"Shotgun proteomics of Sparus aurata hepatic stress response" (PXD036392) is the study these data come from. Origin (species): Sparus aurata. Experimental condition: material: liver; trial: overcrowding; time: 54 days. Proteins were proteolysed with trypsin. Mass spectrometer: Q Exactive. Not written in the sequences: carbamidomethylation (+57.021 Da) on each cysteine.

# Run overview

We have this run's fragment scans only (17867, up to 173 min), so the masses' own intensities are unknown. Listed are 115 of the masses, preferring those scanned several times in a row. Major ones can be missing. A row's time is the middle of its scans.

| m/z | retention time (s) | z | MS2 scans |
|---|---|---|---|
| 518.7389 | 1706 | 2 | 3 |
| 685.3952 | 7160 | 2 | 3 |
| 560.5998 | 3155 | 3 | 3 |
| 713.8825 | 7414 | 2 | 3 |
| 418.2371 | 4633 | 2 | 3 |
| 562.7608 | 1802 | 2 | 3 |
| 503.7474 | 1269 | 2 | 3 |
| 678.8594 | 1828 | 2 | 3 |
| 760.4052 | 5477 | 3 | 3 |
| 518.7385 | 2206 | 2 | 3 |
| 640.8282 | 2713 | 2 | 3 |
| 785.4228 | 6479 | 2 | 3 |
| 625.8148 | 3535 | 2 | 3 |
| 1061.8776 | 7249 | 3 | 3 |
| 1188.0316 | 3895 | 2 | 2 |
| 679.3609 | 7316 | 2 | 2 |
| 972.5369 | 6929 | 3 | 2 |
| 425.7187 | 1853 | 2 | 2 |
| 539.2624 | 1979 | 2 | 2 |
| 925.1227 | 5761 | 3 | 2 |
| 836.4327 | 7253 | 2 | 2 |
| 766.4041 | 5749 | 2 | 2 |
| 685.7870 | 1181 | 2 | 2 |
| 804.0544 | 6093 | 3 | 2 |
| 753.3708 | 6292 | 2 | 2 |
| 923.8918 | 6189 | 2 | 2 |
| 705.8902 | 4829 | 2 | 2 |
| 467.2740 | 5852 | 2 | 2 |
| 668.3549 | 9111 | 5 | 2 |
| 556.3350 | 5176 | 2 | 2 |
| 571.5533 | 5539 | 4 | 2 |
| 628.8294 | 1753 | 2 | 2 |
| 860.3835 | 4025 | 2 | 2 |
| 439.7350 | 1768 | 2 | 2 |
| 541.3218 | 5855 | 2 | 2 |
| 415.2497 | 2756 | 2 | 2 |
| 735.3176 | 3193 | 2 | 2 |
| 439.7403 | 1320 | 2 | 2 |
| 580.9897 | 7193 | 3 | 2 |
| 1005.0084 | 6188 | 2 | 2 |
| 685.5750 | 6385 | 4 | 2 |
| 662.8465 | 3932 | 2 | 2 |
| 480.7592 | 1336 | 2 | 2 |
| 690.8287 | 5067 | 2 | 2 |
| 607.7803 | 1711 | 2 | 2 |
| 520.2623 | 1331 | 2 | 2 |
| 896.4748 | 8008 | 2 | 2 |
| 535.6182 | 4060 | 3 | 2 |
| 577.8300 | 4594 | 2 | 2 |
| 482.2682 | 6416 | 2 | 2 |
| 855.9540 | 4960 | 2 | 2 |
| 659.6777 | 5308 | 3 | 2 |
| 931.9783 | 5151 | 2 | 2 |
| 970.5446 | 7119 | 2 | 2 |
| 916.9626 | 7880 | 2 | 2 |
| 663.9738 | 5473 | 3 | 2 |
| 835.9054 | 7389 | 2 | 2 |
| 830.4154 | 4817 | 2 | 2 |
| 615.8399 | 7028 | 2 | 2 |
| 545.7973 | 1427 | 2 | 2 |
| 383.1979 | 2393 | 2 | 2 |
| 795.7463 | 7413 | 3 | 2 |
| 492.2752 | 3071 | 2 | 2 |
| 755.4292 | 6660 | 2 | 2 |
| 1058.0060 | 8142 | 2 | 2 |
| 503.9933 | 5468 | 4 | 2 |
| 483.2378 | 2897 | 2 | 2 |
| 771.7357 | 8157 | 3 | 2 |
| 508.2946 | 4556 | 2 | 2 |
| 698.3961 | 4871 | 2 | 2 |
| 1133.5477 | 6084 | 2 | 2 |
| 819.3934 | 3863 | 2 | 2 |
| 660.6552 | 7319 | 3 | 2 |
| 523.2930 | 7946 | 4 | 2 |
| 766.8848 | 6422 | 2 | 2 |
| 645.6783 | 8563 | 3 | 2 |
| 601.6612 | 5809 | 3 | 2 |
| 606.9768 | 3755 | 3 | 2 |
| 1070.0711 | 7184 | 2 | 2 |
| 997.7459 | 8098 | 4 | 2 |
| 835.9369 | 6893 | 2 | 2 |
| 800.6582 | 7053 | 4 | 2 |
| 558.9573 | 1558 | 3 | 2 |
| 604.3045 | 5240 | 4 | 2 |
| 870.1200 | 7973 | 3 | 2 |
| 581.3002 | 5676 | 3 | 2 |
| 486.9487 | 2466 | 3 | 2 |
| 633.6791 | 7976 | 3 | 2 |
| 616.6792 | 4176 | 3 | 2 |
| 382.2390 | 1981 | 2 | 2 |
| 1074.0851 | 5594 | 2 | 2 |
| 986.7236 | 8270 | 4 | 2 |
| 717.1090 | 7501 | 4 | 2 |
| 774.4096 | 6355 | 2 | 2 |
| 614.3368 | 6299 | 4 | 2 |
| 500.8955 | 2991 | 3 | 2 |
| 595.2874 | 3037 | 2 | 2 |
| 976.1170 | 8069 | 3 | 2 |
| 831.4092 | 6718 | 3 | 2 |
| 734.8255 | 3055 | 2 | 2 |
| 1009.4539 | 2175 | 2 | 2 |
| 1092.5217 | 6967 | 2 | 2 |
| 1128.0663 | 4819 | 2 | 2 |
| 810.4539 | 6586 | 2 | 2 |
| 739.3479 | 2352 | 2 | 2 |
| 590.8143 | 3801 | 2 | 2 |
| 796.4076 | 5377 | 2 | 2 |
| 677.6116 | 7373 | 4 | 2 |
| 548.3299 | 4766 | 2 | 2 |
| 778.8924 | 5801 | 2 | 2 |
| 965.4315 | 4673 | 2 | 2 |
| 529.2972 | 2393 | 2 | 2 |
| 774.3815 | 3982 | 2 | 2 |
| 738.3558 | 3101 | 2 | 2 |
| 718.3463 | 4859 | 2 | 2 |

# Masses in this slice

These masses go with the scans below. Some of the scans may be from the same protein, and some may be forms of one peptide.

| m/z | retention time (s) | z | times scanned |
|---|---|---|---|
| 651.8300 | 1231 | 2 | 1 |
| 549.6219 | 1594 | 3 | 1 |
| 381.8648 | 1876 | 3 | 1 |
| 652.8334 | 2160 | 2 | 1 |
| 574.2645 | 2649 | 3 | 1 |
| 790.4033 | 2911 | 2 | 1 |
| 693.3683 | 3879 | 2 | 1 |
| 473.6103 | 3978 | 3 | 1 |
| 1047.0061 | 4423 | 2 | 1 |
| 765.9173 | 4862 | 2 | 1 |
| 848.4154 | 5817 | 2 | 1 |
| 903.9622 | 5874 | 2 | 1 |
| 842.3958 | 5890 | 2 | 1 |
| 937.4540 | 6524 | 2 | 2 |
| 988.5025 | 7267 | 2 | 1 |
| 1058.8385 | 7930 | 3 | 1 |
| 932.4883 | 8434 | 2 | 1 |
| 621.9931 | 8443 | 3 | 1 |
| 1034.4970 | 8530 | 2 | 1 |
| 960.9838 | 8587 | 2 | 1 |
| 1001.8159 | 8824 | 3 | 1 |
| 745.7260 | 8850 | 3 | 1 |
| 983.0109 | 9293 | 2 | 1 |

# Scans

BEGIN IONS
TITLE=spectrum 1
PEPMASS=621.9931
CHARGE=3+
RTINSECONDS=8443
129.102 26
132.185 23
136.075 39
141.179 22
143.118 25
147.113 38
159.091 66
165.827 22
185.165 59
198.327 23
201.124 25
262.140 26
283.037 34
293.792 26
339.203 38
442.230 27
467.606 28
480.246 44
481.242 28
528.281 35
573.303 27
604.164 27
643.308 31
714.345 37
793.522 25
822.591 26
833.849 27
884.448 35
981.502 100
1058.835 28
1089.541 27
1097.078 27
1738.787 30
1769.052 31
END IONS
Labelled peaks: y1 at 147.113, y2 at 262.140, y4 at 480.246, y5 at 643.308, y6 at 714.345, y8 at 884.448, y9 at 981.502, b4 at 528.281, y1-H2O at 129.102, a2 at 185.165, int IQP at 339.203, int PGLAYA at 573.303, imm Y at 136.075, imm W at 159.091
Putative peptide: VLWENIQPGLAYAFDK
Est. probability: 99%
Protein: Metalloendopeptidase (LOC115586108, A0A671XG91)

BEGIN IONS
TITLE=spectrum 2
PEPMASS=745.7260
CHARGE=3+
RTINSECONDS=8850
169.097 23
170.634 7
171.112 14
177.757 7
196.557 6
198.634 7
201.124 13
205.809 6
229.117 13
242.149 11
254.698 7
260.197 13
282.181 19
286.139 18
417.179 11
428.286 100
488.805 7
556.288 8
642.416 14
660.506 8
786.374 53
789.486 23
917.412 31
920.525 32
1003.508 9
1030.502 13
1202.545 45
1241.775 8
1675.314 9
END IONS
Labelled peaks: y2 at 260.197, y4 at 428.286, y6 at 642.416, y7 at 789.486, y8 at 920.525, b5 at 556.288, b7 at 786.374, b8 at 917.412, b9 at 1030.502, b11 at 1202.545, int PA at 169.097, int GL at 171.112, int DL-CO at 201.124, int DL at 229.117, int IPA at 282.181, int DGL at 286.139, int MLGD at 417.179
Putative peptide: NRDGLTEMLGDLMFTIPAIK
Est. probability: 90%
Protein: Carboxylesterase type B domain-containing protein (A0A671U713)

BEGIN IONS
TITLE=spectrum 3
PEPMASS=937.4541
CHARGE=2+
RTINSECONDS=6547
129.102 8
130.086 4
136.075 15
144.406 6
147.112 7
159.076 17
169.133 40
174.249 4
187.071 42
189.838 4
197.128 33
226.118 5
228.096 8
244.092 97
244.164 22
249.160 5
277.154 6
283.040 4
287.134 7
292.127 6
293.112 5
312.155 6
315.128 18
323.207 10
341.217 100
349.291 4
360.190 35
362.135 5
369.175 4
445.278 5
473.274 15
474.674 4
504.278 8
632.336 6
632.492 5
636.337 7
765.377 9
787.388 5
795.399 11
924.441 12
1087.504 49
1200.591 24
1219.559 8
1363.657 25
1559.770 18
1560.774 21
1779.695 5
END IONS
Labelled peaks: y1 at 147.112, y2 at 244.164, y3 at 341.217, y4 at 504.278, y5 at 632.336, y6 at 795.399, y7 at 924.441, y8 at 1087.504, y9 at 1200.591, y10 at 1363.657, y12 at 1559.770, b2 at 187.071, b3 at 244.092, b4 at 315.128, b8 at 787.388, y1-H2O at 129.102, y1-NH3 at 130.086, y3-H2O at 323.207, a2 at 159.076, a4 at 287.134, int PV-CO at 169.133, int PV at 197.128, int GAP at 226.118, int YL-CO at 249.160, int YL at 277.154, int YQ at 292.127, int YE at 293.112, int PVY at 360.190, int PVYL at 473.274, int PVYLY at 636.337, int PVYLYE at 765.377, imm Y at 136.075, y12 iso1 at 1560.774
Putative peptide: DAGAPVYLYEYQYPPK
Est. probability: 99%
Protein: Carboxylesterase type B domain-containing protein (A0A671U713)

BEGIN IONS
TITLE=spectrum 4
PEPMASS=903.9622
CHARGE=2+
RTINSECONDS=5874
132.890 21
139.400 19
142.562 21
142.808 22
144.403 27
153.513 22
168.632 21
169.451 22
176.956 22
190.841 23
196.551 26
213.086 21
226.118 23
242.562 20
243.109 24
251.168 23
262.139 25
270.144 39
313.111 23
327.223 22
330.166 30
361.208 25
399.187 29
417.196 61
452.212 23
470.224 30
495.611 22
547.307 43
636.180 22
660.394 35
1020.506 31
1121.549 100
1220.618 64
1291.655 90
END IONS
Labelled peaks: y2 at 262.139, y3 at 361.208, y5 at 547.307, y6 at 660.394, y9 at 1020.506, y10 at 1121.549, y11 at 1220.618, y12 at 1291.655, b4 at 417.196, b3-H2O at 270.144, b4-H2O at 399.187, int TEV at 330.166
Putative peptide: VSTEVAVTNMDLSVVDK
Est. probability: 99%
Protein: Dolichyl-diphosphooligosaccharide--protein glycosyltransferase subunit 2 (RPN2, A0A671Z421)

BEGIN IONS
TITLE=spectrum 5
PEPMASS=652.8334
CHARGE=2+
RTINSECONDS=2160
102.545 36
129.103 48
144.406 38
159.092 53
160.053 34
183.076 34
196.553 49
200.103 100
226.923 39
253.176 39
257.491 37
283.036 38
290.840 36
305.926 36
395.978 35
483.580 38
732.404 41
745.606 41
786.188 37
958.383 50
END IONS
Labelled peaks: y6 at 732.404, b2 at 200.103, y1-H2O at 129.103, b2-NH3 at 183.076, imm W at 159.092
Putative peptide: AQTSGQSAQIWK
Est. probability: 60%
Protein: Glycine--tRNA ligase (GARS1, A0A671WEN4), if the peptide is right

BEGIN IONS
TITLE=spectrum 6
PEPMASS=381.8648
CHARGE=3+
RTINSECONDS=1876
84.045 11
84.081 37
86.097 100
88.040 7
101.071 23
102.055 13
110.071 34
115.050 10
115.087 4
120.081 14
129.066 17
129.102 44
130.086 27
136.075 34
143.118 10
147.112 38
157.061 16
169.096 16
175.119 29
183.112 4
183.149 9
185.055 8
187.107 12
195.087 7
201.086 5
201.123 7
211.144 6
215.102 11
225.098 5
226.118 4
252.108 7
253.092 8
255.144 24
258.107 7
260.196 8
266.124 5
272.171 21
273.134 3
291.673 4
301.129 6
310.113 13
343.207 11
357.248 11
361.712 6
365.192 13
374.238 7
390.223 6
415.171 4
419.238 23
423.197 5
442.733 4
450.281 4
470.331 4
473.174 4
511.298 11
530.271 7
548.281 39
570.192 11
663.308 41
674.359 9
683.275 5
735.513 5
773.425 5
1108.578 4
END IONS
Labelled peaks: y1 at 147.112, y2 at 260.196, y3 at 357.248, y4 at 470.331, y6^2 at 361.712, y7^2 at 390.223, y1-H2O at 129.102, y1-NH3 at 130.086, b2-NH3 at 185.055, int GHD at 310.113, int GHDI at 423.197, int YGHD at 473.174, imm K-NH3 at 84.081, imm L/I at 86.097, imm D at 88.040, imm H at 110.071, imm Y at 136.075
Putative peptide: SNYGHDIPLK
Est. probability: 99%
Protein: Proteasome subunit alpha type (PSMA3, A0A671YKZ2)

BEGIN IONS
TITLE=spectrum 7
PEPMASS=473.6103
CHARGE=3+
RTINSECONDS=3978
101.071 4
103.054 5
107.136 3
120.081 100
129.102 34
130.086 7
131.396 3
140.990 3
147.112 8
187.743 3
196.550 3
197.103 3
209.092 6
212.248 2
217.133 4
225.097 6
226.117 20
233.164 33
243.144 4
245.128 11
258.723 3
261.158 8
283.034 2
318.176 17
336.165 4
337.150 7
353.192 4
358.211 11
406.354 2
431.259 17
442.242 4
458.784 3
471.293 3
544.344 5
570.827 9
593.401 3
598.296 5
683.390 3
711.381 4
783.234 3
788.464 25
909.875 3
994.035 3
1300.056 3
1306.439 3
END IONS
Labelled peaks: y1 at 147.112, y3 at 318.176, y4 at 431.259, y5 at 544.344, y7 at 788.464, y8^2 at 458.784, b2 at 261.158, y1-H2O at 129.102, y1-NH3 at 130.086, y2-H2O at 243.144, b6-NH3 at 711.381, b10-H2O^2 at 570.827, a2 at 233.164, int PF-CO at 217.133, int PF at 245.128, int PFI at 358.211, int PFII at 471.293, imm Q at 101.071, imm F at 120.081
Putative peptide: FLQNKPFIIGNK
Est. probability: 99%
Protein: glutathione transferase (gstt1a, A0A671X715)

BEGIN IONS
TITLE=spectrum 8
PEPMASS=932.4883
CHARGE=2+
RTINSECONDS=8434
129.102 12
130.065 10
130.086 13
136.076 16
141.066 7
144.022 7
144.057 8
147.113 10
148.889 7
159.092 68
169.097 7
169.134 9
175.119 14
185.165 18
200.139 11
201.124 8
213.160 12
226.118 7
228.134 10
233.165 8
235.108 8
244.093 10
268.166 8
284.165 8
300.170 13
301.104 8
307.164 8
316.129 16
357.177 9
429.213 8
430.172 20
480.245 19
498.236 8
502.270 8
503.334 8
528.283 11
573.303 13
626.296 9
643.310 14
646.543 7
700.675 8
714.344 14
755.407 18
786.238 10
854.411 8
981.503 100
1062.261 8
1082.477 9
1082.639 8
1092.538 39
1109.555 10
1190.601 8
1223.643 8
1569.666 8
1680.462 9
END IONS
The same neutral mass as scan 1, in a different charge state and at about the same time. Shared peaks include that scan's b4, y1, y4, y5, y6 and y9.
Labelled peaks: y1 at 147.113, y4 at 480.245, y5 at 643.310, y6 at 714.344, y9 at 981.503, y10 at 1109.555, b2 at 213.160, b4 at 528.283, b6 at 755.407, y1-H2O at 129.102, y1-NH3 at 130.086, y10-NH3 at 1092.538, a2 at 185.165, int NI-CO at 200.139, int QP at 226.118, int NI at 228.134, int AY at 235.108, int EN at 244.093, int PGL at 268.166, int LW at 300.170, int WE at 316.129, int ENI at 357.177, int LWE at 429.213, int WEN at 430.172, int PGLAYA at 573.303, imm Y at 136.076, imm W at 159.092
Putative peptide: VLWENIQPGLAYAFDK
Est. probability: 99%
Protein: Metalloendopeptidase (LOC115586108, A0A671XG91)

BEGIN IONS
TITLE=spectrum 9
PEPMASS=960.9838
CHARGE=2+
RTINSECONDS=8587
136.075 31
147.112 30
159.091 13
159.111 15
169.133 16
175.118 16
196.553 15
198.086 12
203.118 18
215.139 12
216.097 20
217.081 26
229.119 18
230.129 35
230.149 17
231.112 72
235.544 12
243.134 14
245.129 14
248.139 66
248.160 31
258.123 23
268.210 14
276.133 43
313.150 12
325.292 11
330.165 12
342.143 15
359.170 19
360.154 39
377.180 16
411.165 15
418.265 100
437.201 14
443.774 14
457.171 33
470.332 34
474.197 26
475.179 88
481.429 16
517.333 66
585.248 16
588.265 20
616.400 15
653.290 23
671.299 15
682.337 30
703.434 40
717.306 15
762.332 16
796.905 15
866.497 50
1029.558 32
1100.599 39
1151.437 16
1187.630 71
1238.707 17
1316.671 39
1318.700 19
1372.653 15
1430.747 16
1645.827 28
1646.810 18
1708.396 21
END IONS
Labelled peaks: y1 at 147.112, y2 at 248.160, y4 at 418.265, y5 at 517.333, y6 at 616.400, y7 at 703.434, y8 at 866.497, y9 at 1029.558, y10 at 1100.599, y11 at 1187.630, y12 at 1316.671, y15 at 1645.827, b2 at 276.133, b3 at 377.180, y2-H2O at 230.149, b2-H2O at 258.123, b3-H2O at 359.170, b3-NH3 at 360.154, b4-H2O at 474.197, b4-NH3 at 475.179, b5-NH3 at 588.265, b6-NH3 at 717.306, a2 at 248.139, int LT at 215.139, int TD at 217.081, int DL at 229.119, int LE at 243.134, int TDL at 330.165, imm Y at 136.075
Putative peptide: QFTDLESAYYSVVGLTK
Est. probability: 99%
Protein: Dolichyl-diphosphooligosaccharide--protein glycosyltransferase subunit 2 (RPN2, A0A671Z421)

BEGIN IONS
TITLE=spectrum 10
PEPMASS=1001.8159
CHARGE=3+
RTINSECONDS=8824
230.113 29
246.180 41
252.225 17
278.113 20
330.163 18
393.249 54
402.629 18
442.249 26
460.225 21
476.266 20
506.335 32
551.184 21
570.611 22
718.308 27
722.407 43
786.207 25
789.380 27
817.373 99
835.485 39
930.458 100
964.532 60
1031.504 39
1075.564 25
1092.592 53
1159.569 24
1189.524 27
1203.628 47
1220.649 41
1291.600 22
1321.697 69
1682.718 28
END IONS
Labelled peaks: y2 at 246.180, y3 at 393.249, y4 at 506.335, y6 at 722.407, y7 at 835.485, y8 at 964.532, y9 at 1092.592, y10 at 1220.649, y11 at 1321.697, b4 at 460.225, b6 at 718.308, b7 at 817.373, b8 at 930.458, b9 at 1031.504, b10 at 1159.569, y9-NH3 at 1075.564, y10-NH3 at 1203.628, a7 at 789.380, int TQ at 230.113, int NY at 278.113, int LTD at 330.163
Putative peptide: KAEMEEVITQMDNYTQQELTDLFVK
Est. probability: 99%
Protein: Glycine--tRNA ligase (GARS1, A0A671WEN4)

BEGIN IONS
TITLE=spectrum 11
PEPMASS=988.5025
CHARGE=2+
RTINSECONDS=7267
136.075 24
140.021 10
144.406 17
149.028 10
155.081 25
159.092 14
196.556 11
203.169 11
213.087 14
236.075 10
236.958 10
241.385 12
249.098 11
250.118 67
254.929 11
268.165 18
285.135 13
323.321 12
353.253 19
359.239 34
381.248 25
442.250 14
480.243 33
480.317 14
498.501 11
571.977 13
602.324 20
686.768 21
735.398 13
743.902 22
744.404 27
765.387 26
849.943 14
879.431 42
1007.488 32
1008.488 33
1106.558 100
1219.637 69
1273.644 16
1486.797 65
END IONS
Labelled peaks: y3 at 359.239, y6 at 602.324, y7 at 765.387, y8 at 879.431, y9 at 1007.488, y10 at 1106.558, y11 at 1219.637, y14 at 1486.797, y14^2 at 743.902, y16^2 at 849.943, a2 at 250.118, int PG at 155.081, int PD at 213.087, int PGL at 268.165, int PGLI at 381.248, int PDPGL at 480.243, int PGLIV at 480.317, imm Y at 136.075, y14^2 iso1 at 744.404, y9 iso1 at 1008.488
Putative peptide: NYPDPGLIVQNYGADALR
Est. probability: 90%
Protein: Isoleucine--tRNA ligase, cytoplasmic (IARS1, A0A671U5C9)

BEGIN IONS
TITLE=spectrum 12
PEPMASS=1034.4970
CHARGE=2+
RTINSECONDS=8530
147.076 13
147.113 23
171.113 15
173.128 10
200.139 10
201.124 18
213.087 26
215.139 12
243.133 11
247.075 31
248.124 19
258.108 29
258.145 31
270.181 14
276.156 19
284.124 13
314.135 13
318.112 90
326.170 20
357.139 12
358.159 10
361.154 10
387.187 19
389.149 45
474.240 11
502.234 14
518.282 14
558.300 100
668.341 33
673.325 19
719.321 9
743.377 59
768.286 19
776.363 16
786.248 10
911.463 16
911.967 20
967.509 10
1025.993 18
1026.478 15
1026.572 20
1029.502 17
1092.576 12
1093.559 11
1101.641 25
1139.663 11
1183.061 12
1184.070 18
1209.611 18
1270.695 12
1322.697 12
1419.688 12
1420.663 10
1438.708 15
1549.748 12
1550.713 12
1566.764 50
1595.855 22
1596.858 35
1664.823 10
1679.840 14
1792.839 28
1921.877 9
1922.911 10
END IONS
Labelled peaks: no assignments
Putative peptide: not identified

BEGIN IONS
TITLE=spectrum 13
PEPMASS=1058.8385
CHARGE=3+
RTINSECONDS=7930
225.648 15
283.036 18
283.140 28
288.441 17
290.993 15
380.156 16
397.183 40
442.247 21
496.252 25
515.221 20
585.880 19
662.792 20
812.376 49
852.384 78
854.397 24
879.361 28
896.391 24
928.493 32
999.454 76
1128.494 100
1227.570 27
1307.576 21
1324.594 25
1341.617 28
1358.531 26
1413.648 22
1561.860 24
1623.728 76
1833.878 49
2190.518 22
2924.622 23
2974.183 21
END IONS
Labelled peaks: y8 at 852.384, y9 at 999.454, y10 at 1128.494, y11 at 1227.570, y12 at 1341.617, y15 at 1623.728, y15^2 at 812.376, y17 at 1833.878, b8 at 896.391, y12-NH3 at 1324.594, y12-NH3^2 at 662.792, b8-NH3 at 879.361, int PNA at 283.140, int PNAN at 397.183, int PNANV at 496.252
Putative peptide: YAFSANNQPTM[Oxidation]VPIPNANVEFGTATEMSR at M+1
Est. probability: 55%
Other contenders: YAFSANNQP[Oxidation]TMVPIPNANVEFGTATEMSR at M+1 (20%); YAFSANNQPTMVP[Oxidation]IPNANVEFGTATEMSR at M+1 (15%)
Same sequence; the site is what is uncertain.
Protein: Metalloendopeptidase (LOC115586108, A0A671XG91)

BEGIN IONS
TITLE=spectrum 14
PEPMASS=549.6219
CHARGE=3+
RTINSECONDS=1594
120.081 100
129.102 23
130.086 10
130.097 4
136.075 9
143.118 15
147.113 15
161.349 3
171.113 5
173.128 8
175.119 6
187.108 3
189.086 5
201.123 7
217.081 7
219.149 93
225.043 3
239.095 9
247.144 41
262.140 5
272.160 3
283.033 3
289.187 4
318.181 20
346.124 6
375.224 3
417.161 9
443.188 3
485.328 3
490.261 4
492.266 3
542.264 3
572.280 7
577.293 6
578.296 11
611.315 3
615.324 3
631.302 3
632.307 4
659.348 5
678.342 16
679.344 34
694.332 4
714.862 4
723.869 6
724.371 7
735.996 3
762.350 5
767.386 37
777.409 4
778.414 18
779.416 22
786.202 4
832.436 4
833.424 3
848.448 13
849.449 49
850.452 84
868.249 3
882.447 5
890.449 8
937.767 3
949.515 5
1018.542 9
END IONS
Labelled peaks: y1 at 147.113, y2 at 262.140, y3 at 375.224, y6 at 762.350, y7 at 890.449, y8 at 1018.542, y11^2 at 659.348, y12^2 at 723.869, y13^2 at 767.386, b2 at 201.123, y1-H2O at 129.102, y1-NH3 at 130.086, y12-H2O^2 at 714.862, a2 at 173.128, y12^2 iso1 at 724.371
Putative peptide: ISEEAVKKEEELDK
Est. probability: 99%
Protein: Protein phosphatase 1B (ppm1bb, A0A671YX04)

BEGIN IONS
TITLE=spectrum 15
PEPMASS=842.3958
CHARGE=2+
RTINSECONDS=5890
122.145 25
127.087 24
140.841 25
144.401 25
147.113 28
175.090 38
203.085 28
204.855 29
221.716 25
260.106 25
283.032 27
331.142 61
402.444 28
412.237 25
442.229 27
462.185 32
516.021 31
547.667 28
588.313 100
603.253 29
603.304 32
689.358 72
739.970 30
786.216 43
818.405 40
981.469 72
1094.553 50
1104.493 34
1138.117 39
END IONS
Labelled peaks: y1 at 147.113, y5 at 588.313, y6 at 689.358, y7 at 818.405, y8 at 981.469, y9 at 1094.553, b2 at 203.085, b3 at 331.142, b4 at 462.185, a2 at 175.090, int MQ at 260.106
Putative peptide: AMQMQLYETPTGWK
Est. probability: 99%
Protein: Phosphoglucomutase 1 (efcab7, A0A671W698)

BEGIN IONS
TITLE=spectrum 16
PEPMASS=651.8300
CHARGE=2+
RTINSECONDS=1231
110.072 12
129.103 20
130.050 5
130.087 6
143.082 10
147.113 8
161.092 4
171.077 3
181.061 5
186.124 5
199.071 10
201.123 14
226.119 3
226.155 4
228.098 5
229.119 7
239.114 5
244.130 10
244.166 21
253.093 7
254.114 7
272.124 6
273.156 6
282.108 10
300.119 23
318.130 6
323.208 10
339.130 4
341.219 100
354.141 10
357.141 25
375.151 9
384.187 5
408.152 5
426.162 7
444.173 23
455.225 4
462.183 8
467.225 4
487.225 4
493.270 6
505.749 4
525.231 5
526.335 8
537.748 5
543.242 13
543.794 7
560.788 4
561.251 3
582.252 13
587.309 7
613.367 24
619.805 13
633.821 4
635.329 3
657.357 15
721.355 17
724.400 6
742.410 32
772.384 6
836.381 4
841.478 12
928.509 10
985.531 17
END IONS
Labelled peaks: y1 at 147.113, y2 at 244.166, y3 at 341.219, y5 at 526.335, y6 at 613.367, y7 at 742.410, y8 at 841.478, y9 at 928.509, y10 at 985.531, y10^2 at 493.270, y11^2 at 543.794, y12^2 at 587.309, b1 at 130.050, b3 at 318.130, b4 at 375.151, b5 at 462.183, b6 at 561.251, y1-H2O at 129.103, y1-NH3 at 130.087, y2-H2O at 226.155, y3-H2O at 323.208, y7-H2O at 724.400, b2-H2O at 199.071, b3-H2O at 300.119, b4-H2O at 357.141, b5-H2O at 444.173, b6-H2O at 543.242, int GK at 186.124, int GSV-H2O at 226.119, int GSV at 244.130, int SGK at 273.156
Putative peptide: [Acetyl]-SSTGSVESGKPPK
Est. probability: 99%
Protein: Dynactin subunit 1 (DCTN1, A0A671VPS1)
Likely also present: DITHDPATGTM[Oxidation]K, 2+, precursor 651.80. Ions: b2 at 229.119, b4 at 467.225, b5 at 582.252, y7 at 721.355, y8 at 836.381

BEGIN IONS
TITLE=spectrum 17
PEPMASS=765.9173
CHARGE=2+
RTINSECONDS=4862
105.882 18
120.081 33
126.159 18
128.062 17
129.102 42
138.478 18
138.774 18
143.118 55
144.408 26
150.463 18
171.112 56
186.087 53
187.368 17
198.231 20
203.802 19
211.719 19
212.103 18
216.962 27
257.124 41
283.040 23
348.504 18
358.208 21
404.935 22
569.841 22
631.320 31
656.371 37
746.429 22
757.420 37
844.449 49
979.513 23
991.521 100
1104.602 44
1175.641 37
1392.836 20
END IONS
Labelled peaks: y3 at 358.208, y6 at 656.371, y7 at 757.420, y8 at 844.449, y9 at 991.521, y10 at 1104.602, y11 at 1175.641, b2 at 171.112, y1-H2O at 129.102, a2 at 143.118, int GQ at 186.087, int NP at 212.103, int GQA at 257.124, imm F at 120.081
Putative peptide: AVGQALFSTGLQNPK
Est. probability: 99%
Protein: Heme binding protein 2 (HEBP2, A0A671XDL5)

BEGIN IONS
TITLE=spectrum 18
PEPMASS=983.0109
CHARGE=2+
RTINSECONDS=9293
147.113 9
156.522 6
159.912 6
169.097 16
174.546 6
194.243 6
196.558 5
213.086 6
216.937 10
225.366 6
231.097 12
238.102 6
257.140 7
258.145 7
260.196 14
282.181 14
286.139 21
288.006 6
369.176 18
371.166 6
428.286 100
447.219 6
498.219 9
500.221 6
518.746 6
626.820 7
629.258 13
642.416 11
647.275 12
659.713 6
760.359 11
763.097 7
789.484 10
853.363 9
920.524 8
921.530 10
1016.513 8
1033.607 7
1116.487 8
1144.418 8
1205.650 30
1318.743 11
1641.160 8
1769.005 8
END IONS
Compared with scan 2, this peptide measures about 270.15 Da lighter. Recurring here: that scan's y2, y4, y6, y7 and y8. Moved by the same mass: scan 2's b5 to 286.139 (b3 here), b8 to 647.275 (b6 here), b9 to 760.359 (b7 here).
Labelled peaks: y1 at 147.113, y2 at 260.196, y4 at 428.286, y6 at 642.416, y7 at 789.484, y8 at 920.524, y9 at 1033.607, y11 at 1205.650, y12 at 1318.743, b3 at 286.139, b6 at 647.275, b7 at 760.359, b4-H2O at 369.176, b5-H2O at 498.219, b6-H2O at 629.258, a3 at 258.145, int PA at 169.097, int TE-H2O at 213.086, int TE at 231.097, int IPA at 282.181, y8 iso1 at 921.530
Putative peptide: DGLTEMLGDLMFTIPAIK
Est. probability: 99%
Protein: Carboxylesterase type B domain-containing protein (A0A671U713)

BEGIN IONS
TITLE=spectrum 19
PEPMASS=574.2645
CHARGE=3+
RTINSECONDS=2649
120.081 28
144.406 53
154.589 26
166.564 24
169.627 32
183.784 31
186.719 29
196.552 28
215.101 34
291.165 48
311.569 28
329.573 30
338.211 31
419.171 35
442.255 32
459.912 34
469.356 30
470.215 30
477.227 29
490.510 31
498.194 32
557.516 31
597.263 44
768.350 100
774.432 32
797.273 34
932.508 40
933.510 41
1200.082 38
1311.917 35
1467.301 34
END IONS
Labelled peaks: y3 at 291.165, y7 at 768.350, b5 at 498.194, b6 at 597.263, imm F at 120.081
Putative peptide: GHTDSVQDISFDQSGK
Est. probability: 90%
Protein: Lissencephaly-1 homolog (pafah1b1, A0A671X6F5)

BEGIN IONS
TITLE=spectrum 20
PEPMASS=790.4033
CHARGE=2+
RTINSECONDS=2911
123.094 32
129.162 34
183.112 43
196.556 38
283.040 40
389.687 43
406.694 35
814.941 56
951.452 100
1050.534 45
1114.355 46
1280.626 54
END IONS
Labelled peaks: y8 at 951.452, y9 at 1050.534, y11 at 1280.626, b2-H2O at 183.112
Putative peptide: VTVTEVSEMDSVRK
Est. probability: 60%
Protein: Epiplakin 1 (EPPK1, A0A671YTV5), if the peptide is right

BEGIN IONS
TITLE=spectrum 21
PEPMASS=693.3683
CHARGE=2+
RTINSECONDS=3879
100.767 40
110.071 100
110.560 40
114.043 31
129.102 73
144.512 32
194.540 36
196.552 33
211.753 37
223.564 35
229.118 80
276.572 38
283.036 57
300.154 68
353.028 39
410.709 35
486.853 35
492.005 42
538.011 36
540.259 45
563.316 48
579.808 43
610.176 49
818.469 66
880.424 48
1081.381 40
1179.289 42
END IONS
Labelled peaks: y5 at 563.316, y8 at 818.469, b2 at 229.118, b3 at 300.154, b9 at 880.424, y1-H2O at 129.102, imm H at 110.071
Putative peptide: LDAMHGVVGPYVK
Est. probability: 90%
Protein: Phosphoglucomutase 1 (efcab7, A0A671W698)

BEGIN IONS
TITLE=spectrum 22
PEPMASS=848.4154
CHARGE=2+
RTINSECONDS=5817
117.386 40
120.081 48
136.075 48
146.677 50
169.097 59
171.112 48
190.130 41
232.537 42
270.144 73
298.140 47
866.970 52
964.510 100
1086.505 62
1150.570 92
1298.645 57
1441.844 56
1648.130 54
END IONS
Labelled peaks: y8 at 964.510, y10 at 1150.570, b3 at 270.144, a2 at 171.112, int PA at 169.097, int PAE at 298.140, imm F at 120.081, imm Y at 136.075
Putative peptide: TPAEFDAYELNNAIK
Est. probability: 60%
Protein: Annexin (ANXA11, A0A671XPV3), if the peptide is right

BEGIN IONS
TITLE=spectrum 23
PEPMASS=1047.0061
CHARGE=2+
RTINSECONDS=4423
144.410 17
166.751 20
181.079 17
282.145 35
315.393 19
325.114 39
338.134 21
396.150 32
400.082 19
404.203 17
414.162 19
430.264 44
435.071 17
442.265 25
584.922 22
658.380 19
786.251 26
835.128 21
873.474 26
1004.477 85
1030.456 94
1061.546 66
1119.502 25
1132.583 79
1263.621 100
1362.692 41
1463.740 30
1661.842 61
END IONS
Labelled peaks: y4 at 430.264, y6 at 658.380, y9 at 873.474, y11 at 1061.546, y12 at 1132.583, y13 at 1263.621, y14 at 1362.692, y15 at 1463.740, y17 at 1661.842, b12 at 1119.502, b5-H2O at 414.162
Putative peptide: ESGSAPTTVMASTGGTLDSPVK
Est. probability: 90%
Protein: Eukaryotic translation initiation factor 3 subunit H (EIF3H, A0A671X900)

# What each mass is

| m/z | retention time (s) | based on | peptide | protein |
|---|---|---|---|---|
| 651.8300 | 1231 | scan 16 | [Acetyl]-SSTGSVESGKPPK | DCTN1 |
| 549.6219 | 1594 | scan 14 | ISEEAVKKEEELDK | ppm1bb |
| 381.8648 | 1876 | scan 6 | SNYGHDIPLK | PSMA3 |
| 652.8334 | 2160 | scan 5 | AQTSGQSAQIWK (uncertain) | GARS1, if the peptide is right |
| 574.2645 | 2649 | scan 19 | GHTDSVQDISFDQSGK | pafah1b1 |
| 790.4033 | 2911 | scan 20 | VTVTEVSEMDSVRK (uncertain) | EPPK1, if the peptide is right |
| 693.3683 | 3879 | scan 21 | LDAMHGVVGPYVK | efcab7 |
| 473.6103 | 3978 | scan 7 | FLQNKPFIIGNK | gstt1a |
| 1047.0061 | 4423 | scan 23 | ESGSAPTTVMASTGGTLDSPVK | EIF3H |
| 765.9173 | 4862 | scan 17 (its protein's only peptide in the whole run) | AVGQALFSTGLQNPK | HEBP2 (rests on one peptide) |
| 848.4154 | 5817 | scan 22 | TPAEFDAYELNNAIK (uncertain) | ANXA11, if the peptide is right |
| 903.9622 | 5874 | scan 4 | VSTEVAVTNMDLSVVDK | RPN2 |
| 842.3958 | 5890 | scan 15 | AMQMQLYETPTGWK | efcab7 |
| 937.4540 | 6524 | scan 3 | DAGAPVYLYEYQYPPK | Carboxylesterase type B domain-containing protein (A0A671U713) |
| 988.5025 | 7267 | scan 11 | NYPDPGLIVQNYGADALR | IARS1 |
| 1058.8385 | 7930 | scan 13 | YAFSANNQPTM[Oxidation]VPIPNANVEFGTATEMSR at M+1 (site uncertain) | Metalloendopeptidase (A0A671XG91) |
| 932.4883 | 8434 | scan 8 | VLWENIQPGLAYAFDK | Metalloendopeptidase (A0A671XG91) |
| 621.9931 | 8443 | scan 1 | VLWENIQPGLAYAFDK | Metalloendopeptidase (A0A671XG91) |
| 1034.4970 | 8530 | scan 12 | unknown | - |
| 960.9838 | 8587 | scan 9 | QFTDLESAYYSVVGLTK | RPN2 |
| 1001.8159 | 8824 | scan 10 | KAEMEEVITQMDNYTQQELTDLFVK | GARS1 |
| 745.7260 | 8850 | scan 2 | NRDGLTEMLGDLMFTIPAIK | Carboxylesterase type B domain-containing protein (A0A671U713) |
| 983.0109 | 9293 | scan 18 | DGLTEMLGDLMFTIPAIK | Carboxylesterase type B domain-containing protein (A0A671U713) |

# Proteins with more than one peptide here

- Scans 1, 8 and 13: 2 peptides of Metalloendopeptidase (LOC115586108, A0A671XG91). These scans cover residues 228-243 and 264-292 of its 304 residues.
- Scans 2, 3 and 18: 3 peptides of Carboxylesterase type B domain-containing protein (A0A671U713). These scans cover residues 289-308 and 839-854 of its 976 residues.
- Scans 4 and 9: 2 peptides of Dolichyl-diphosphooligosaccharide--protein glycosyltransferase subunit 2 (RPN2, A0A671Z421). These scans cover residues 44-60 and 369-385 of its 653 residues.
- Scans 15 and 21: 2 peptides of Phosphoglucomutase 1 (efcab7, A0A671W698). These scans cover residues 281-293 and 406-419 of its 621 residues.